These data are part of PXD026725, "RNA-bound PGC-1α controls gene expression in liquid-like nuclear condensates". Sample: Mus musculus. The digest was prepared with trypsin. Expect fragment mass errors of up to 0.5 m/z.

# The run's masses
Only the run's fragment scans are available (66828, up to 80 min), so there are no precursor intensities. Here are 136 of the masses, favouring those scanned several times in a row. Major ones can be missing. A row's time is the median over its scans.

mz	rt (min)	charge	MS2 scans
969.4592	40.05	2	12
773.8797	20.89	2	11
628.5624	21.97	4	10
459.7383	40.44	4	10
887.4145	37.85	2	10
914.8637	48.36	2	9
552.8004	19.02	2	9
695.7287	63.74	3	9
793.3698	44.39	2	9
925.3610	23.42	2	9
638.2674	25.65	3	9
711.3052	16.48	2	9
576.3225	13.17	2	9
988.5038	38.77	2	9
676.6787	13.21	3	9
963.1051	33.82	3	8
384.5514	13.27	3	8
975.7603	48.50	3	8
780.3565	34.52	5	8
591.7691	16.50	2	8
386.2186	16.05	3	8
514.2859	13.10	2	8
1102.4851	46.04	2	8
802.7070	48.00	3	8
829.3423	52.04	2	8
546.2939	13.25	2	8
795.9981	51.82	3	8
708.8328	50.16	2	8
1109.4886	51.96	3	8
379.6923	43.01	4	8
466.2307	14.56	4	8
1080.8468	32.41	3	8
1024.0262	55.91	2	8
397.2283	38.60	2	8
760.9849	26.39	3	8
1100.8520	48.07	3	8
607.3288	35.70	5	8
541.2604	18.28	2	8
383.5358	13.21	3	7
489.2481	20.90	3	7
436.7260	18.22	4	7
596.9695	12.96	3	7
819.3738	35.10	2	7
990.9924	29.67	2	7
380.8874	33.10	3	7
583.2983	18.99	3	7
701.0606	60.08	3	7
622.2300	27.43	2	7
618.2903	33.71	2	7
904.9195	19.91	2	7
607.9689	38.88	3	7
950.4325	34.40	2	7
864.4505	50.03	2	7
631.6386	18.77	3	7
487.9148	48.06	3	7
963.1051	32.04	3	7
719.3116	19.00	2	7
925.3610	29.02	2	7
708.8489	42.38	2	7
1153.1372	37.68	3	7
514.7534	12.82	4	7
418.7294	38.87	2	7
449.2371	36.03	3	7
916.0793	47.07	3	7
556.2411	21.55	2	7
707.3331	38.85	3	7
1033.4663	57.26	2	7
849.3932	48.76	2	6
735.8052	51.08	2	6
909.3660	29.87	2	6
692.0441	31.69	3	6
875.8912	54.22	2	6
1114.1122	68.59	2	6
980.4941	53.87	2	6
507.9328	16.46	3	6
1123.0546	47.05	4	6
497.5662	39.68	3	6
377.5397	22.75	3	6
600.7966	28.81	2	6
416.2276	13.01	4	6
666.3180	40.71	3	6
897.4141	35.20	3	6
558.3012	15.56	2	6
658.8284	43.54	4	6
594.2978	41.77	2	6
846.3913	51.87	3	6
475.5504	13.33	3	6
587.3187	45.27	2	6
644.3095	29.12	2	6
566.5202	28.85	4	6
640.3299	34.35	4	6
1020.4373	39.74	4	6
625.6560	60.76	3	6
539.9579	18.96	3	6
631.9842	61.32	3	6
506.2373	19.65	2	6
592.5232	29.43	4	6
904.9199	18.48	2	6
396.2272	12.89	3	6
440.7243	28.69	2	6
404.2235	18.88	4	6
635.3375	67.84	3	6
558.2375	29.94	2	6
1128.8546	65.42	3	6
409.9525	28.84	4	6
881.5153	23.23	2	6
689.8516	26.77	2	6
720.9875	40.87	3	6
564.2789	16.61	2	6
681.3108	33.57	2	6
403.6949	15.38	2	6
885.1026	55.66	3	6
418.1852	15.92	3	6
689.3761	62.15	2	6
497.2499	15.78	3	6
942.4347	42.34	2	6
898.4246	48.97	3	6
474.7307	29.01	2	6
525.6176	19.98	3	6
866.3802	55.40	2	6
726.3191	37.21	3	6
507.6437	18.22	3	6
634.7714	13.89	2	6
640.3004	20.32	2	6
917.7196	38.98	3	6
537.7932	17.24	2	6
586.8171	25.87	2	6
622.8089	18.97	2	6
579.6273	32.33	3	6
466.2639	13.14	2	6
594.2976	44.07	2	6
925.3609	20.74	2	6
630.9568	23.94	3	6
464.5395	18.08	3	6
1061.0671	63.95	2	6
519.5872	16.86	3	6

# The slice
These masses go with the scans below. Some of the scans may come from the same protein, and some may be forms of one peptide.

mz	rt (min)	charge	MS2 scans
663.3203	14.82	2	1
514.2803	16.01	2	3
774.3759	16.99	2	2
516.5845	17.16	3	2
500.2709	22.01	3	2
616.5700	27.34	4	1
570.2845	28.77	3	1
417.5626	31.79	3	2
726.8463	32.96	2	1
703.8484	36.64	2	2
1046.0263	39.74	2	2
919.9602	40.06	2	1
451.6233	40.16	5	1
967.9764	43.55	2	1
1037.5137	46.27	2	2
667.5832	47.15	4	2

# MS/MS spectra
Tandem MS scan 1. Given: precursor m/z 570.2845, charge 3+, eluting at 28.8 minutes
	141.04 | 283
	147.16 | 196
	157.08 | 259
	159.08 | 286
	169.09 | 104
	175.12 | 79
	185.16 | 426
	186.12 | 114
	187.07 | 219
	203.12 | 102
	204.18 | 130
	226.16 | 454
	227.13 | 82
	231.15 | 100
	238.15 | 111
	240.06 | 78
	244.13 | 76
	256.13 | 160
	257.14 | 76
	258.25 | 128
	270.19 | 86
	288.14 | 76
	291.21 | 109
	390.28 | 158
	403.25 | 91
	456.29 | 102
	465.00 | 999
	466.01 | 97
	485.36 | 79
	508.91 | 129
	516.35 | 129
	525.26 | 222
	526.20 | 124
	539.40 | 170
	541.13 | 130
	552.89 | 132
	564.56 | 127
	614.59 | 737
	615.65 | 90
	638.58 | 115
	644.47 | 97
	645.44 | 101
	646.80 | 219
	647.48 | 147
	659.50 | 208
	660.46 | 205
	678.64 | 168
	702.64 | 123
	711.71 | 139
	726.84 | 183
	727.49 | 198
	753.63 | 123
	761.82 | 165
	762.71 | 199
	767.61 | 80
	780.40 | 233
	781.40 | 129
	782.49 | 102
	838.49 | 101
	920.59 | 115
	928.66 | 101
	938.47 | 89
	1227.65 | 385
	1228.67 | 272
Potential peptides:
#1 GETENEEFEKLKQK (very high)
Labelled peaks: 147.16 -> y1; 403.25 -> y3; 516.35 -> y4; 644.47 -> y5; 920.59 -> y7; 525.26 -> y8++; 646.80 -> y10++; 711.71 -> y11++; 761.82 -> y12++; 187.07 -> b2; 288.14 -> b3; 169.09 -> b2-H2O; 270.19 -> b3-H2O; 159.08 -> a2; 564.56 -> p-H2O+++

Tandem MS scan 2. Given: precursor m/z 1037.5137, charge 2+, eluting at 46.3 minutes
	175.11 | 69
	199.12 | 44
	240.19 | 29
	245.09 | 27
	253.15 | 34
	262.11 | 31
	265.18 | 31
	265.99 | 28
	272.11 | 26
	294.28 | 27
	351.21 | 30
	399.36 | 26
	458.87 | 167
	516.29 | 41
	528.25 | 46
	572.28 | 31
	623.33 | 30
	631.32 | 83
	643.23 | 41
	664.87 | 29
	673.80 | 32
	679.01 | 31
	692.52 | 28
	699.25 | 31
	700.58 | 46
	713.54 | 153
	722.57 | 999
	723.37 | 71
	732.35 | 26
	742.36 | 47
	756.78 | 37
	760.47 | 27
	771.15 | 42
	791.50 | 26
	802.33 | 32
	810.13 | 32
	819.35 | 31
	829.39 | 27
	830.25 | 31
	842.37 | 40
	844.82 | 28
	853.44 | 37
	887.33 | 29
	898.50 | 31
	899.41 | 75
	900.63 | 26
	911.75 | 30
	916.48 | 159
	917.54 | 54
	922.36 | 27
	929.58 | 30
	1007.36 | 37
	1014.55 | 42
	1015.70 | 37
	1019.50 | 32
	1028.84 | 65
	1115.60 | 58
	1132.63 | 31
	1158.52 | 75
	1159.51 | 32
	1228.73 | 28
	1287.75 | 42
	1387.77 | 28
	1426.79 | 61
Potential peptides:
#1 [Gln->pyro-Glu]-QKEFDPTITDGSLSGPSRR (very high)
Labelled peaks: 175.11 -> y1; 572.28 -> y5; 916.48 -> y9; 458.87 -> y9++; 1132.63 -> y11; 623.33 -> y12++; 722.57 -> y14++; 853.44 -> y16++; 240.19 -> b2; 631.32 -> b5; 829.39 -> b7; 1158.52 -> b10; 842.37 -> y8-NH3; 898.50 -> y9-H2O; 899.41 -> y9-NH3; 1014.55 -> y10-NH3; 1115.60 -> y11-NH3; 1426.79 -> y14-NH3; 713.54 -> y14-H2O++; 351.21 -> b3-H2O; 917.54 -> y9 13C; 1159.51 -> b10 13C

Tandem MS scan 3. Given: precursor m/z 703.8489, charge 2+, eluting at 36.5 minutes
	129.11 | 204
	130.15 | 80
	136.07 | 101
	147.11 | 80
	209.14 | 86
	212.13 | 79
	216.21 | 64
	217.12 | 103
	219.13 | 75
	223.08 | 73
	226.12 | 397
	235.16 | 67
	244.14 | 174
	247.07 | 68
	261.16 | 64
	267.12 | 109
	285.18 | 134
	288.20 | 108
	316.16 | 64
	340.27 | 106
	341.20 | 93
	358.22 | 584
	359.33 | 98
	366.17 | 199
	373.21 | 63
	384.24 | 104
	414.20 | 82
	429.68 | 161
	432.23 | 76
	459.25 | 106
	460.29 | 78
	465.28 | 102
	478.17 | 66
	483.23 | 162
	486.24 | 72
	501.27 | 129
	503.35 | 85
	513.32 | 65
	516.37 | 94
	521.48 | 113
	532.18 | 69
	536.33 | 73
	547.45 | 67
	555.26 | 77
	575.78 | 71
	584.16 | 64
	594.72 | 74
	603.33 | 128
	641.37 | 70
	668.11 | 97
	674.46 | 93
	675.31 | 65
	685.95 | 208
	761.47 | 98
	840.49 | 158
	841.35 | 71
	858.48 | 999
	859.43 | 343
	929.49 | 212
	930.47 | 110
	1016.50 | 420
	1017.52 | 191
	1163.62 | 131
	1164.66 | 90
Potential peptides:
#1 GSVFSAPSASGTPNK (very high)
Labelled peaks: 147.11 -> y1; 261.16 -> y2; 358.22 -> y3; 459.25 -> y4; 516.37 -> y5; 603.33 -> y6; 674.46 -> y7; 761.47 -> y8; 858.48 -> y9; 429.68 -> y9++; 929.49 -> y10; 465.28 -> y10++; 1016.50 -> y11; 1163.62 -> y12; 244.14 -> b3; 478.17 -> b5; 129.11 -> y1-H2O; 340.27 -> y3-H2O; 840.49 -> y9-H2O; 226.12 -> b3-H2O; 373.21 -> b4-H2O; 216.21 -> a3; 359.33 -> y3 13C; 859.43 -> y9 13C; 1017.52 -> y11 13C; 1164.66 -> y12 13C

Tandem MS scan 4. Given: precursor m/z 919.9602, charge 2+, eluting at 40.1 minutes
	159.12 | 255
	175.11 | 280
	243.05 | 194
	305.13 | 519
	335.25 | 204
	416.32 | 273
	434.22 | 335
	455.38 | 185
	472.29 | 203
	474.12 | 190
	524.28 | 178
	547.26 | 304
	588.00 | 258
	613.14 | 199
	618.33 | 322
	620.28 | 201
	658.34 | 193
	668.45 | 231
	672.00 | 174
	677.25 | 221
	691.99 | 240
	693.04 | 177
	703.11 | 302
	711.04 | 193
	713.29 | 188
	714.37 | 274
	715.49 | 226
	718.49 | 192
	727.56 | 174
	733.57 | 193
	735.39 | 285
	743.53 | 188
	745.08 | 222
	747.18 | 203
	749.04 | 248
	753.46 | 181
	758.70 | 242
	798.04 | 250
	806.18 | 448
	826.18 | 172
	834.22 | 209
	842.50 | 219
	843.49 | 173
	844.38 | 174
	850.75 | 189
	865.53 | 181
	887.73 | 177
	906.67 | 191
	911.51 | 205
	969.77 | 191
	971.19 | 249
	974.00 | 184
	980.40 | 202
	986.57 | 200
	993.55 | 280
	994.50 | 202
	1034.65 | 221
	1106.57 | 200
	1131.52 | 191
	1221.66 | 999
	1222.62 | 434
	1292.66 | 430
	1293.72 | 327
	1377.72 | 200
Potential peptides:
#1 IDSRLEQYTN[Deamidated]AIEGTK (very high)
Labelled peaks: 305.13 -> y3; 434.22 -> y4; 547.26 -> y5; 618.33 -> y6; 806.18 -> y14++; 472.29 -> b4; 714.37 -> b6; 842.50 -> b7; 1106.57 -> b9; 1221.66 -> b10; 1292.66 -> b11; 1377.72 -> a12; 1222.62 -> b10 13C; 1293.72 -> b11 13C

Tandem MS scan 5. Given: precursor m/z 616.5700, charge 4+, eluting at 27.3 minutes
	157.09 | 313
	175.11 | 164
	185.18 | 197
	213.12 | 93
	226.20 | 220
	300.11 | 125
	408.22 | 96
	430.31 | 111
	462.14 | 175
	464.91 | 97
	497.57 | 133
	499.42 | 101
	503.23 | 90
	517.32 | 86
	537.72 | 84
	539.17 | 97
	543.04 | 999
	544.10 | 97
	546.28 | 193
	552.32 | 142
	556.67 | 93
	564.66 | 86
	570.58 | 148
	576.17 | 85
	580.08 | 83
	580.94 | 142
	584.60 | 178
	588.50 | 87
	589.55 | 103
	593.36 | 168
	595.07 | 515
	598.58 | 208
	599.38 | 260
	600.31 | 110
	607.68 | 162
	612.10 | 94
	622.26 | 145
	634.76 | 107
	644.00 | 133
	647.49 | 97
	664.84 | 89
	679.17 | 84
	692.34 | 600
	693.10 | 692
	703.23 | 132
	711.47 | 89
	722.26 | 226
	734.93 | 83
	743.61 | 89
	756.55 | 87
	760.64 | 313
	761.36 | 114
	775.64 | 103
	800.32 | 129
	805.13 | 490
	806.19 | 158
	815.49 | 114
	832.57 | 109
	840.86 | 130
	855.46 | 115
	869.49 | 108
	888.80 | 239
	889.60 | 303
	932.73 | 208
Potential peptides:
#1 SPDGN[Deamidated]KSPAPKPSDLRPGDVSGKR (moderate)
Labelled peaks: 175.11 -> y1; 546.28 -> y5; 815.49 -> y8; 543.04 -> y10++; 644.00 -> y12++; 692.34 -> y13++; 756.55 -> y14++; 805.13 -> y15++; 932.73 -> y18++; 760.64 -> y22+++; 185.18 -> b2; 300.11 -> b3; 855.46 -> b9; 589.55 -> b12++; 157.09 -> a2 or y1-H2O

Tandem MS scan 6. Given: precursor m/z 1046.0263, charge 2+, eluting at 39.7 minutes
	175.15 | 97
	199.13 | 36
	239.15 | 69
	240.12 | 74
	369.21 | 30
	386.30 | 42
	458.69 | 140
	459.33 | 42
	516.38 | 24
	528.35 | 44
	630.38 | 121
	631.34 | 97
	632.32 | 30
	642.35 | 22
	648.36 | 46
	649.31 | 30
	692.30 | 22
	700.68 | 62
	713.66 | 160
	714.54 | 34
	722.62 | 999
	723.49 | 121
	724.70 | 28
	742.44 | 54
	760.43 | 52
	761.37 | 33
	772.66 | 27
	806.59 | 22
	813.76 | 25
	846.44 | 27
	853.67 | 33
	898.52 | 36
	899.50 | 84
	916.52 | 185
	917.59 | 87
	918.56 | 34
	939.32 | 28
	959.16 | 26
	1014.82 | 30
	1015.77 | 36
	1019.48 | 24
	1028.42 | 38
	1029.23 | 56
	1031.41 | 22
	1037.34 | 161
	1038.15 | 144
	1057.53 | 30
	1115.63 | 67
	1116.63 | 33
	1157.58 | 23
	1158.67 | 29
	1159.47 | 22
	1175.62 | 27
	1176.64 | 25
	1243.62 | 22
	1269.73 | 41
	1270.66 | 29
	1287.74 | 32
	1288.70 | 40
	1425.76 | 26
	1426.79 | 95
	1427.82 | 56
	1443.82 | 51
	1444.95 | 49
Relative to scan 2, this peptide measures about 17.03 Da heavier. Shared peaks include scan 2's y1, y9, y9++, y14++ and y16++. Moved by the same mass: scan 2's b5 to 648.36, b7 to 846.44, b10 to 1175.62.
Potential peptides:
#1 QKEFDPTITDGSLSGPSRR (very high)
Labelled peaks: 175.15 -> y1; 772.66 -> y7; 916.52 -> y9; 458.69 -> y9++; 1443.82 -> y14; 722.62 -> y14++; 853.67 -> y16++; 386.30 -> b3; 648.36 -> b5; 846.44 -> b7; 1175.62 -> b10; 642.35 -> y6-NH3; 898.52 -> y9-H2O; 899.50 -> y9-NH3; 1115.63 -> y11-NH3; 1425.76 -> y14-H2O; 1426.79 -> y14-NH3; 713.66 -> y14-H2O++; 239.15 -> b2-H2O; 240.12 -> b2-NH3; 369.21 -> b3-NH3; 630.38 -> b5-H2O; 1157.58 -> b10-H2O; 1158.67 -> b10-NH3; 1037.34 -> p-H2O++; 917.59 -> y9 13C; 1116.63 -> y11-NH3 13C; 1176.64 -> b10 13C; 1427.82 -> y14-NH3 13C; 1444.95 -> y14 13C

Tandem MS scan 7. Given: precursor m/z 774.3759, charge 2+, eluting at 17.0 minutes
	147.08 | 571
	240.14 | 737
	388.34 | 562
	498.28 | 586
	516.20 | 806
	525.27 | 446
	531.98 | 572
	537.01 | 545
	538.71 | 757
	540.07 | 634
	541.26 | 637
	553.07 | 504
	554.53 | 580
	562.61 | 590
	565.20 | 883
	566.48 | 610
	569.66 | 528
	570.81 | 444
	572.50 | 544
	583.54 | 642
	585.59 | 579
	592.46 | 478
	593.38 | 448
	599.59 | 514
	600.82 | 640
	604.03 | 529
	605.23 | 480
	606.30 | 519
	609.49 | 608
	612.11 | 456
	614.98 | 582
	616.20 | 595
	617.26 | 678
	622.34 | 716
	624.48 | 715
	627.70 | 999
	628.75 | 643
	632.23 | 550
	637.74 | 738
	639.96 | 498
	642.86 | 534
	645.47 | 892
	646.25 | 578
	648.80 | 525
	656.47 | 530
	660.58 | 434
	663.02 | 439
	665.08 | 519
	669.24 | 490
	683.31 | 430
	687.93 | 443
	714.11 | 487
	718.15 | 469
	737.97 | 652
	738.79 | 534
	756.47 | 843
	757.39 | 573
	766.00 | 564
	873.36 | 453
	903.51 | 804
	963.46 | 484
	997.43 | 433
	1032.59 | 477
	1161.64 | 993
Potential peptides:
#1 EEKEEEEQEKLK (very high)
Labelled peaks: 147.08 -> y1; 388.34 -> y3; 903.51 -> y7; 1032.59 -> y8; 1161.64 -> y9; 516.20 -> b4; 498.28 -> b4-H2O; 645.47 -> y5 or b5

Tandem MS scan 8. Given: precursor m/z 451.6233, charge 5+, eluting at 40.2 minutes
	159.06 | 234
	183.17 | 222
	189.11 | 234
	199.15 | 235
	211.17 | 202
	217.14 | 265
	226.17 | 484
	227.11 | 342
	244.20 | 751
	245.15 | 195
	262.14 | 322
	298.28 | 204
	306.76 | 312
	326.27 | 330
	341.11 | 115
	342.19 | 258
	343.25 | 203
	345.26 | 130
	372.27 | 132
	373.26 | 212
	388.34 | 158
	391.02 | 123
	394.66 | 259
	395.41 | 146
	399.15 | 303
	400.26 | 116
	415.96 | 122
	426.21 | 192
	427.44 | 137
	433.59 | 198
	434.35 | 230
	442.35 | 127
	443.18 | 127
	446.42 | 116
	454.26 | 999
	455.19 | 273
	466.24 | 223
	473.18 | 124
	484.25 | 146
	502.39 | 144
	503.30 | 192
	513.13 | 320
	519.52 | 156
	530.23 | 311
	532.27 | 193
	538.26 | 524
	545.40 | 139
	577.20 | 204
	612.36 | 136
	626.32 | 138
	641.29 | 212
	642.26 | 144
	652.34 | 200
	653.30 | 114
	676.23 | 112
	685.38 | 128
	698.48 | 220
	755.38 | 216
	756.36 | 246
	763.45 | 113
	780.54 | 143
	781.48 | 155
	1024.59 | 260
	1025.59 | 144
Potential peptides:
#1 MPEDGLSEDKKPFKC[Carbamidomethyl]FTPK (very high)
Labelled peaks: 244.20 -> y2; 345.26 -> y3; 652.34 -> y5; 780.54 -> y6; 1024.59 -> y8; 513.13 -> y8++; 577.20 -> y9++; 641.29 -> y10++; 698.48 -> y11++; 466.24 -> y11+++; 538.26 -> y13+++; 676.23 -> y17+++; 473.18 -> b4; 530.23 -> b5; 226.17 -> y2-H2O; 211.17 -> b2-H2O; 1025.59 -> y8 13C

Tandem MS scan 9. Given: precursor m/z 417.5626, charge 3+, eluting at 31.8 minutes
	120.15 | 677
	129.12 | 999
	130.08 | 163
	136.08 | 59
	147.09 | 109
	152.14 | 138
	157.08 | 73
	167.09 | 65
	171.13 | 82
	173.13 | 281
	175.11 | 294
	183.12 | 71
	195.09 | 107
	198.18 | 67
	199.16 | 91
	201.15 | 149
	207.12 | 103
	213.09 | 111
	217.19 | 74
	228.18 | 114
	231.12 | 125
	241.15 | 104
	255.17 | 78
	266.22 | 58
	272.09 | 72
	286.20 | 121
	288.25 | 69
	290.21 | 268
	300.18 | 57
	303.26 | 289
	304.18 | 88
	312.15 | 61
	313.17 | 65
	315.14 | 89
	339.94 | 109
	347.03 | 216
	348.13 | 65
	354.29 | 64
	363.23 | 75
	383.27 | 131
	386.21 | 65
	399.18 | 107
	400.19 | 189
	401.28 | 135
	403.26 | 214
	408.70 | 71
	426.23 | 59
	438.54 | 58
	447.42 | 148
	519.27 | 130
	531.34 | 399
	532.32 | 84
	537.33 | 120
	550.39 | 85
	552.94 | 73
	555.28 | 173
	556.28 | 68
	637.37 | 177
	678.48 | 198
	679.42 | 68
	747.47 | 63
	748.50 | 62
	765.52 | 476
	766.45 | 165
Potential peptides:
#1 EEVKSFLDRK (very high)
Labelled peaks: 147.09 -> y1; 303.26 -> y2; 152.14 -> y2++; 531.34 -> y4; 266.22 -> y4++; 678.48 -> y5; 339.94 -> y5++; 765.52 -> y6; 383.27 -> y6++; 447.42 -> y7++; 129.12 -> y1-H2O; 286.20 -> y2-NH3; 400.19 -> y3-H2O; 747.47 -> y6-H2O; 241.15 -> b2-H2O; 231.12 -> a2; 120.15 -> Imm-F; 532.32 -> y4 13C; 679.42 -> y5 13C; 766.45 -> y6 13C

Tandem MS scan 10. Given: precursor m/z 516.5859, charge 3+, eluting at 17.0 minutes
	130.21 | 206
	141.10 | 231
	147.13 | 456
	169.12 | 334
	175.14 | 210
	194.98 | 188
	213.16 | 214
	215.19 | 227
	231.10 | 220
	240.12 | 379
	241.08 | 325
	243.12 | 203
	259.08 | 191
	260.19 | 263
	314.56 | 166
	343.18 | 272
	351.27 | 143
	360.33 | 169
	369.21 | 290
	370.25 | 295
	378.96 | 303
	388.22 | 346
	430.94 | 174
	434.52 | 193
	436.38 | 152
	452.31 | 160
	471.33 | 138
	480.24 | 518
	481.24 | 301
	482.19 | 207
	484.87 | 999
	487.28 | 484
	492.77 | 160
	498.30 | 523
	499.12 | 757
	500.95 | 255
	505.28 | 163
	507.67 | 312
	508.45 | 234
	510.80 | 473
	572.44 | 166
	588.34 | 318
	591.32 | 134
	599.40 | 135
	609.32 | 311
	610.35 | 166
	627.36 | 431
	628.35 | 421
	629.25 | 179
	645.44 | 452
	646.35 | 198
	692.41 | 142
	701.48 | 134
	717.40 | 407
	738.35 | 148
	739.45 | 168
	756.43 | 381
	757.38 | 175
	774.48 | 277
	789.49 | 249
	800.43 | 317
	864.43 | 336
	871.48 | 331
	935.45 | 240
Potential peptides:
#1 EEKEEEEQEKLK (very high)
Labelled peaks: 147.13 -> y1; 260.19 -> y2; 194.98 -> y3++; 243.12 -> y2-NH3; 369.21 -> b3-H2O; 692.41 -> b11-H2O++; 231.10 -> a2; 370.25 -> b3-NH3 or y3-H2O; 452.31 -> b7++ or y7++; 645.44 -> y5 or y10++; 774.48 -> y6 or b6; 510.80 -> p-H2O+++

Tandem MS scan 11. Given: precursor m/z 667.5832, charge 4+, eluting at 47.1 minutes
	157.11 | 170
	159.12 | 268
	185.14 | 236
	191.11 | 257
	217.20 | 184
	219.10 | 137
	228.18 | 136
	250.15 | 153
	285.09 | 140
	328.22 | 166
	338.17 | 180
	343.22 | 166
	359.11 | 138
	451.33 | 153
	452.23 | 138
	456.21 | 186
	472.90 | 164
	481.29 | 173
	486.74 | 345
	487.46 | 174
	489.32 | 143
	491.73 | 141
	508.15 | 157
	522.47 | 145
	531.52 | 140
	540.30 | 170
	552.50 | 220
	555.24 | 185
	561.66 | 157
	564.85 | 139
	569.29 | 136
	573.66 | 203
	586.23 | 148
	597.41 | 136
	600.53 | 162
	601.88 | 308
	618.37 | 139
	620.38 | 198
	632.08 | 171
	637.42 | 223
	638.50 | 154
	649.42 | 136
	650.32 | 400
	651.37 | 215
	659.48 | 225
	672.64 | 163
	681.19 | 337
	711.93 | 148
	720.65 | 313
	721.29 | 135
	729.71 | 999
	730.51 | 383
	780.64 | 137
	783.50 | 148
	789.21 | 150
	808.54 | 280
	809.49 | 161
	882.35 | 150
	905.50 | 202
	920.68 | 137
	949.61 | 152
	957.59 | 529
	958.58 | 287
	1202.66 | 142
Potential peptides:
#1 SMWEKGSVFSAPSASGTPNKETAGLK (very high)
Labelled peaks: 489.32 -> y5; 618.37 -> y6; 957.59 -> y9; 1202.66 -> y12; 601.88 -> y12++; 637.42 -> y13++; 681.19 -> y14++; 729.71 -> y15++; 486.74 -> y15+++; 808.54 -> y17++; 882.35 -> y18++; 650.32 -> y20+++; 219.10 -> b2; 905.50 -> b8; 191.11 -> a2; 159.12 -> Imm-W; 958.58 -> y9 13C

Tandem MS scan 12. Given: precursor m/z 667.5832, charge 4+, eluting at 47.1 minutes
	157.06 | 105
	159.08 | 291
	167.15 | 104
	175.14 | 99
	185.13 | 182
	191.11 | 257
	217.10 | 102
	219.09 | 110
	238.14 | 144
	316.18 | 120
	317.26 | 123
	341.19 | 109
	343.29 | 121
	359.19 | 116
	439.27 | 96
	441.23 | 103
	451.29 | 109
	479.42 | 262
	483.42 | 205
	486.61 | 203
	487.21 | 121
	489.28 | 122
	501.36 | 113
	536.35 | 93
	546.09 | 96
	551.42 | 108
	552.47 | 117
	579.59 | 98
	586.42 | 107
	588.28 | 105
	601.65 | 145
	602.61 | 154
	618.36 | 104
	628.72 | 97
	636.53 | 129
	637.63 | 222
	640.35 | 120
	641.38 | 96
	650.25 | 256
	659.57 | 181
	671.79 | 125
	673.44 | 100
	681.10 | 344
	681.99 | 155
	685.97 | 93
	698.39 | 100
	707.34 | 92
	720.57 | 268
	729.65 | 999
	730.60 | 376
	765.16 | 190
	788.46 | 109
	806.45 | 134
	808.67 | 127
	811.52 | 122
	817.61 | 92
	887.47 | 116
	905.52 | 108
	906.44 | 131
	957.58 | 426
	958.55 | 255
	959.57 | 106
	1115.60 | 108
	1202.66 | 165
The same precursor as scan 11 and at about the same time. Recurring here: that scan's y5, y6, y9, y12, y13++, y14++, y15++ and y17++.
Potential peptides:
#1 SMWEKGSVFSAPSASGTPNKETAGLK (very high)
Labelled peaks: 317.26 -> y3; 489.28 -> y5; 618.36 -> y6; 957.58 -> y9; 479.42 -> y9++; 1115.60 -> y11; 1202.66 -> y12; 637.63 -> y13++; 681.10 -> y14++; 729.65 -> y15++; 765.16 -> y16++; 808.67 -> y17++; 219.09 -> b2; 806.45 -> b7; 905.52 -> b8; 788.46 -> b7-H2O; 887.47 -> b8-H2O; 191.11 -> a2; 159.08 -> Imm-W; 958.55 -> y9 13C

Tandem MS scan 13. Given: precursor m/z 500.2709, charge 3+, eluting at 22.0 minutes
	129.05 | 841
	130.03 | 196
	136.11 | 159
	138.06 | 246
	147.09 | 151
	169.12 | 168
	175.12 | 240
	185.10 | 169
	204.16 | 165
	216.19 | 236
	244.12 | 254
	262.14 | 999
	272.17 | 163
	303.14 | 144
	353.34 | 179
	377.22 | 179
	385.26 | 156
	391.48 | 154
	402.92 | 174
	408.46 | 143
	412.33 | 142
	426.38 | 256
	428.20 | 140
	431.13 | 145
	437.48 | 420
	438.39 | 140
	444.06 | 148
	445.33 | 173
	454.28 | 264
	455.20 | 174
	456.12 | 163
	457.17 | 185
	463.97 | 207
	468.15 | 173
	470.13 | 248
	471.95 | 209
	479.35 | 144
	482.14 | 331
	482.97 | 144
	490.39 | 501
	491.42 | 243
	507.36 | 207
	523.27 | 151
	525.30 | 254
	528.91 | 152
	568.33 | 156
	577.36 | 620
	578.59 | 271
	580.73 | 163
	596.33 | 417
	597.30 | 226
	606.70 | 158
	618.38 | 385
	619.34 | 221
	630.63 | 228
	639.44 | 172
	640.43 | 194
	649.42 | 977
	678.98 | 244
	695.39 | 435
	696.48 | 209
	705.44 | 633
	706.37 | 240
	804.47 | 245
Potential peptides:
#1 STHQAAVVSKIDSR (very high)
Labelled peaks: 175.12 -> y1; 262.14 -> y2; 377.22 -> y3; 490.39 -> y4; 618.38 -> y5; 705.44 -> y6; 353.34 -> y6++; 804.47 -> y7; 402.92 -> y7++; 523.27 -> y10++; 454.28 -> b4; 525.30 -> b5; 596.33 -> b6; 695.39 -> b7; 568.33 -> a6; 696.48 -> b7 13C

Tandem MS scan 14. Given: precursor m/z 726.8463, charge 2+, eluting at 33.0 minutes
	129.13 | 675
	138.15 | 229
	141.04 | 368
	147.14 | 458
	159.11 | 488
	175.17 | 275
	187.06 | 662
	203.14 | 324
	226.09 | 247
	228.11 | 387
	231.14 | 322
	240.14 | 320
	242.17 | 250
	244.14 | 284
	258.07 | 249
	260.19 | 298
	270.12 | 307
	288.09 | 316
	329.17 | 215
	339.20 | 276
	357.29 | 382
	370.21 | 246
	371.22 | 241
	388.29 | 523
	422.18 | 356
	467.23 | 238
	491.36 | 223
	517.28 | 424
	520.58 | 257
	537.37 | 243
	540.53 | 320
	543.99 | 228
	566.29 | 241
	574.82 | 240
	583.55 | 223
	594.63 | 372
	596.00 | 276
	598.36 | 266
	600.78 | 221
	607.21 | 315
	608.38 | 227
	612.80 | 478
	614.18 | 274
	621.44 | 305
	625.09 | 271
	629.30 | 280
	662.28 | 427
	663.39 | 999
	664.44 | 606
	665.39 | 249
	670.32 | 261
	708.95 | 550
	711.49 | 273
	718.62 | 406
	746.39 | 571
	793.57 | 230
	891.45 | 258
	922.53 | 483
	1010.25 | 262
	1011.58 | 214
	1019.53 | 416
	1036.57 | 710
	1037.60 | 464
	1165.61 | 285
Relative to scan 1, the neutral mass is about 256.15 Da lighter. The peaks in common include that scan's b2, b3 and y1. Shifted by that mass, divided by the ion's charge: that scan's y5 to 388.29 (y3 here), y7 to 664.44 (y5 here), y11++ to 583.55 (y9++ here).
Potential peptides:
#1 GETENEEFEKLK (very high)
Labelled peaks: 147.14 -> y1; 388.29 -> y3; 517.28 -> y4; 664.44 -> y5; 793.57 -> y6; 922.53 -> y7; 1036.57 -> y8; 1165.61 -> y9; 583.55 -> y9++; 187.06 -> b2; 288.09 -> b3; 129.13 -> y1-H2O; 242.17 -> y2-H2O; 370.21 -> y3-H2O; 270.12 -> b3-H2O; 159.11 -> a2; 260.19 -> y2 or a3; 665.39 -> y5 13C; 1037.60 -> y8 13C

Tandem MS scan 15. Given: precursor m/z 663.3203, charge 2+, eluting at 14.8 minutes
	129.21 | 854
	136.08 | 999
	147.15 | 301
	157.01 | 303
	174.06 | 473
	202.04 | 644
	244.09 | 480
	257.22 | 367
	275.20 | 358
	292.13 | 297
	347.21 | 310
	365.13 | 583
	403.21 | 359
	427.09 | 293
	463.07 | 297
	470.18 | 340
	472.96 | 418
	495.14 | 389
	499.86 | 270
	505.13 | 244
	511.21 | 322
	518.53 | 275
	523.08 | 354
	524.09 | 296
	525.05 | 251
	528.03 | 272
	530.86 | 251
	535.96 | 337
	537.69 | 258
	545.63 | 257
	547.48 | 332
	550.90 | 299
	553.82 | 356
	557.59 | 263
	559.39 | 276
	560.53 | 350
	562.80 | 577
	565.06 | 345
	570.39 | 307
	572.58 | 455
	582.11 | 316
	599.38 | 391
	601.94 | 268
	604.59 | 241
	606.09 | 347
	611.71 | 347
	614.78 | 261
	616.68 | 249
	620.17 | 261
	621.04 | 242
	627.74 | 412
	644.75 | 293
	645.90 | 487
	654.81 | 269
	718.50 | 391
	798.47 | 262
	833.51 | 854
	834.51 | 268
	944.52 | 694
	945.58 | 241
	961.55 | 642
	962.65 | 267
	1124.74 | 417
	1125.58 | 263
Potential peptides:
#1 NSYQDAEDKKK (very high)
Labelled peaks: 147.15 -> y1; 275.20 -> y2; 403.21 -> y3; 518.53 -> y4; 718.50 -> y6; 833.51 -> y7; 961.55 -> y8; 1124.74 -> y9; 562.80 -> y9++; 202.04 -> b2; 365.13 -> b3; 129.21 -> y1-H2O; 257.22 -> y2-H2O; 347.21 -> b3-H2O; 174.06 -> a2; 136.08 -> Imm-Y; 834.51 -> y7 13C; 962.65 -> y8 13C; 1125.58 -> y9 13C

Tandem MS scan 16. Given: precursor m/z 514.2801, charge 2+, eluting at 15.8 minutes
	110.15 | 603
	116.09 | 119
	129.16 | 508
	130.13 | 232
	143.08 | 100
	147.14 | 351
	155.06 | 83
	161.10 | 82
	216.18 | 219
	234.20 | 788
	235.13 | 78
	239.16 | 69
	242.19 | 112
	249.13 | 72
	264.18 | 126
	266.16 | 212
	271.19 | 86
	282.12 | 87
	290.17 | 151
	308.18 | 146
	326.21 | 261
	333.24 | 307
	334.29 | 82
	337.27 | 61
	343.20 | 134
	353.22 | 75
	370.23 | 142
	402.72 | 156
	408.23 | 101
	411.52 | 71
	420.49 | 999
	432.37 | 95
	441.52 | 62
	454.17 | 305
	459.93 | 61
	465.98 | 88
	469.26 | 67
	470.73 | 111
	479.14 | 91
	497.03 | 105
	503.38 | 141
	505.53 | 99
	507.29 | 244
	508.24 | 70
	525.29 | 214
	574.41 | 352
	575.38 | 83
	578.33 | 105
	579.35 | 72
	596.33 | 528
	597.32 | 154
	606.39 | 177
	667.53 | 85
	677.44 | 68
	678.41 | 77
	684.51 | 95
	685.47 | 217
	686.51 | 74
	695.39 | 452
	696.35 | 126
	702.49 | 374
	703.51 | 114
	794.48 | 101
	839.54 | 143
Compared with scan 13, this peptide measures about 471.25 Da lighter. The peaks in common include that scan's b4, b5, b6 and b7. Moved by the same mass: scan 13's y5 to 147.14 (y1 here), y6 to 234.20 (y2 here), y7 to 333.24 (y3 here).
Potential peptides:
#1 STHQAAVVSK (very high)
Labelled peaks: 147.14 -> y1; 234.20 -> y2; 333.24 -> y3; 432.37 -> y4; 503.38 -> y5; 574.41 -> y6; 702.49 -> y7; 839.54 -> y8; 420.49 -> y8++; 326.21 -> b3; 454.17 -> b4; 525.29 -> b5; 596.33 -> b6; 695.39 -> b7; 794.48 -> b8; 129.16 -> y1-H2O; 216.18 -> y2-H2O; 685.47 -> y7-NH3; 308.18 -> b3-H2O; 507.29 -> b5-H2O; 578.33 -> b6-H2O; 677.44 -> b7-H2O; 678.41 -> b7-NH3; 161.10 -> a2; 505.53 -> p-H2O++; 110.15 -> Imm-H; 575.38 -> y6 13C; 597.32 -> b6 13C; 686.51 -> y7-NH3 13C; 696.35 -> b7 13C; 703.51 -> y7 13C

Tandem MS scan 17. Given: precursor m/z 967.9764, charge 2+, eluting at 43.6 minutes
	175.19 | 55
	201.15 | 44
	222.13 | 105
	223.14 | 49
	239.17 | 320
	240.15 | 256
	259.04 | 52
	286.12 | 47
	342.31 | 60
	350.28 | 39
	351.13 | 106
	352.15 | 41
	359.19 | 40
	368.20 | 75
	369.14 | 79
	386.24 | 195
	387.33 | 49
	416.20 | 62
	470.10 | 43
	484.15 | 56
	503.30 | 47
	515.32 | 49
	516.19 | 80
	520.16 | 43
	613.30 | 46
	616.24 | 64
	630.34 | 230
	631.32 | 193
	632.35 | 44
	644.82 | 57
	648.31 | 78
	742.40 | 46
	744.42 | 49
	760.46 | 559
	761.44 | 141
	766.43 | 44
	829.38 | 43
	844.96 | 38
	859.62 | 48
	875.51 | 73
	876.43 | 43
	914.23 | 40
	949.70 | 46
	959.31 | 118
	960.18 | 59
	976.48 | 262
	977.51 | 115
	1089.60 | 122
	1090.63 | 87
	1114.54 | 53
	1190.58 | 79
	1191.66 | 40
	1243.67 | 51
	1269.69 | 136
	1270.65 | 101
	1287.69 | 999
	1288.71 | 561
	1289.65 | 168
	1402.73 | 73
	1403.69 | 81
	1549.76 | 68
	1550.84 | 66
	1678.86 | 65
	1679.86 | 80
Compared with scan 6, the neutral mass is about 156.10 Da lighter. The peaks in common include that scan's b3, b5 and y1. Shifted by that mass: that scan's y7 to 616.24 (y6 here), y9 to 760.46 (y8 here), y14 to 1287.69 (y13 here).
Potential peptides:
#1 QKEFDPTITDGSLSGPSR (very high)
Labelled peaks: 175.19 -> y1; 359.19 -> y3; 416.20 -> y4; 503.30 -> y5; 616.24 -> y6; 760.46 -> y8; 875.51 -> y9; 976.48 -> y10; 1089.60 -> y11; 1190.58 -> y12; 1287.69 -> y13; 1402.73 -> y14; 1549.76 -> y15; 1678.86 -> y16; 386.24 -> b3; 648.31 -> b5; 342.31 -> y3-NH3; 742.40 -> y8-H2O; 1269.69 -> y13-H2O; 766.43 -> y15-H2O++; 239.17 -> b2-H2O; 368.20 -> b3-H2O; 369.14 -> b3-NH3; 515.32 -> b4-H2O; 516.19 -> b4-NH3; 630.34 -> b5-H2O; 829.38 -> b7-NH3; 387.33 -> b3 13C; 761.44 -> y8 13C; 876.43 -> y9 13C; 977.51 -> y10 13C; 1090.63 -> y11 13C; 1191.66 -> y12 13C; 1288.71 -> y13 13C; 1550.84 -> y15 13C; 1679.86 -> y16 13C

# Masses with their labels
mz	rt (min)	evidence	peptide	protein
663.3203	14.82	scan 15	NSYQDAEDKKK	Cald1
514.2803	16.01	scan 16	STHQAAVVSK	Cald1
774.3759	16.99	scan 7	EEKEEEEQEKLK	Cald1
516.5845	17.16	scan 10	EEKEEEEQEKLK	Cald1
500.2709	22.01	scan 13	STHQAAVVSKIDSR	Cald1
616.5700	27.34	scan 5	SPDGN[Deamidated]KSPAPKPSDLRPGDVSGKR (uncertain)	Cald1, if the peptide is right
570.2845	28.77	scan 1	GETENEEFEKLKQK	Cald1
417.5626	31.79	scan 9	EEVKSFLDRK	Cald1
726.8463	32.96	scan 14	GETENEEFEKLK	Cald1
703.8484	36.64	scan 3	GSVFSAPSASGTPNK	Cald1
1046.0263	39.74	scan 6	QKEFDPTITDGSLSGPSRR	Cald1
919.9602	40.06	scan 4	IDSRLEQYTN[Deamidated]AIEGTK	Cald1
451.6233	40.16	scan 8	MPEDGLSEDKKPFKC[Carbamidomethyl]FTPK	Cald1
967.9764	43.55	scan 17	QKEFDPTITDGSLSGPSR	Cald1
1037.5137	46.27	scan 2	[Gln->pyro-Glu]-QKEFDPTITDGSLSGPSRR	Cald1
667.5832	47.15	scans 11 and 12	SMWEKGSVFSAPSASGTPNKETAGLK	Cald1

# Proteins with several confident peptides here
- Scans 1, 2, 3, 4, 6, 7, 8, 9, 10, 11, 12, 13, 14, 15, 16 and 17: 13 peptides of Caldesmon 1 (Cald1, E9QA16). These scans cover residues 118-136, 175-197, 219-228, 288-301, 366-384, 408-433 and 457-482 of its 536 residues. Scan 5 may belong here too.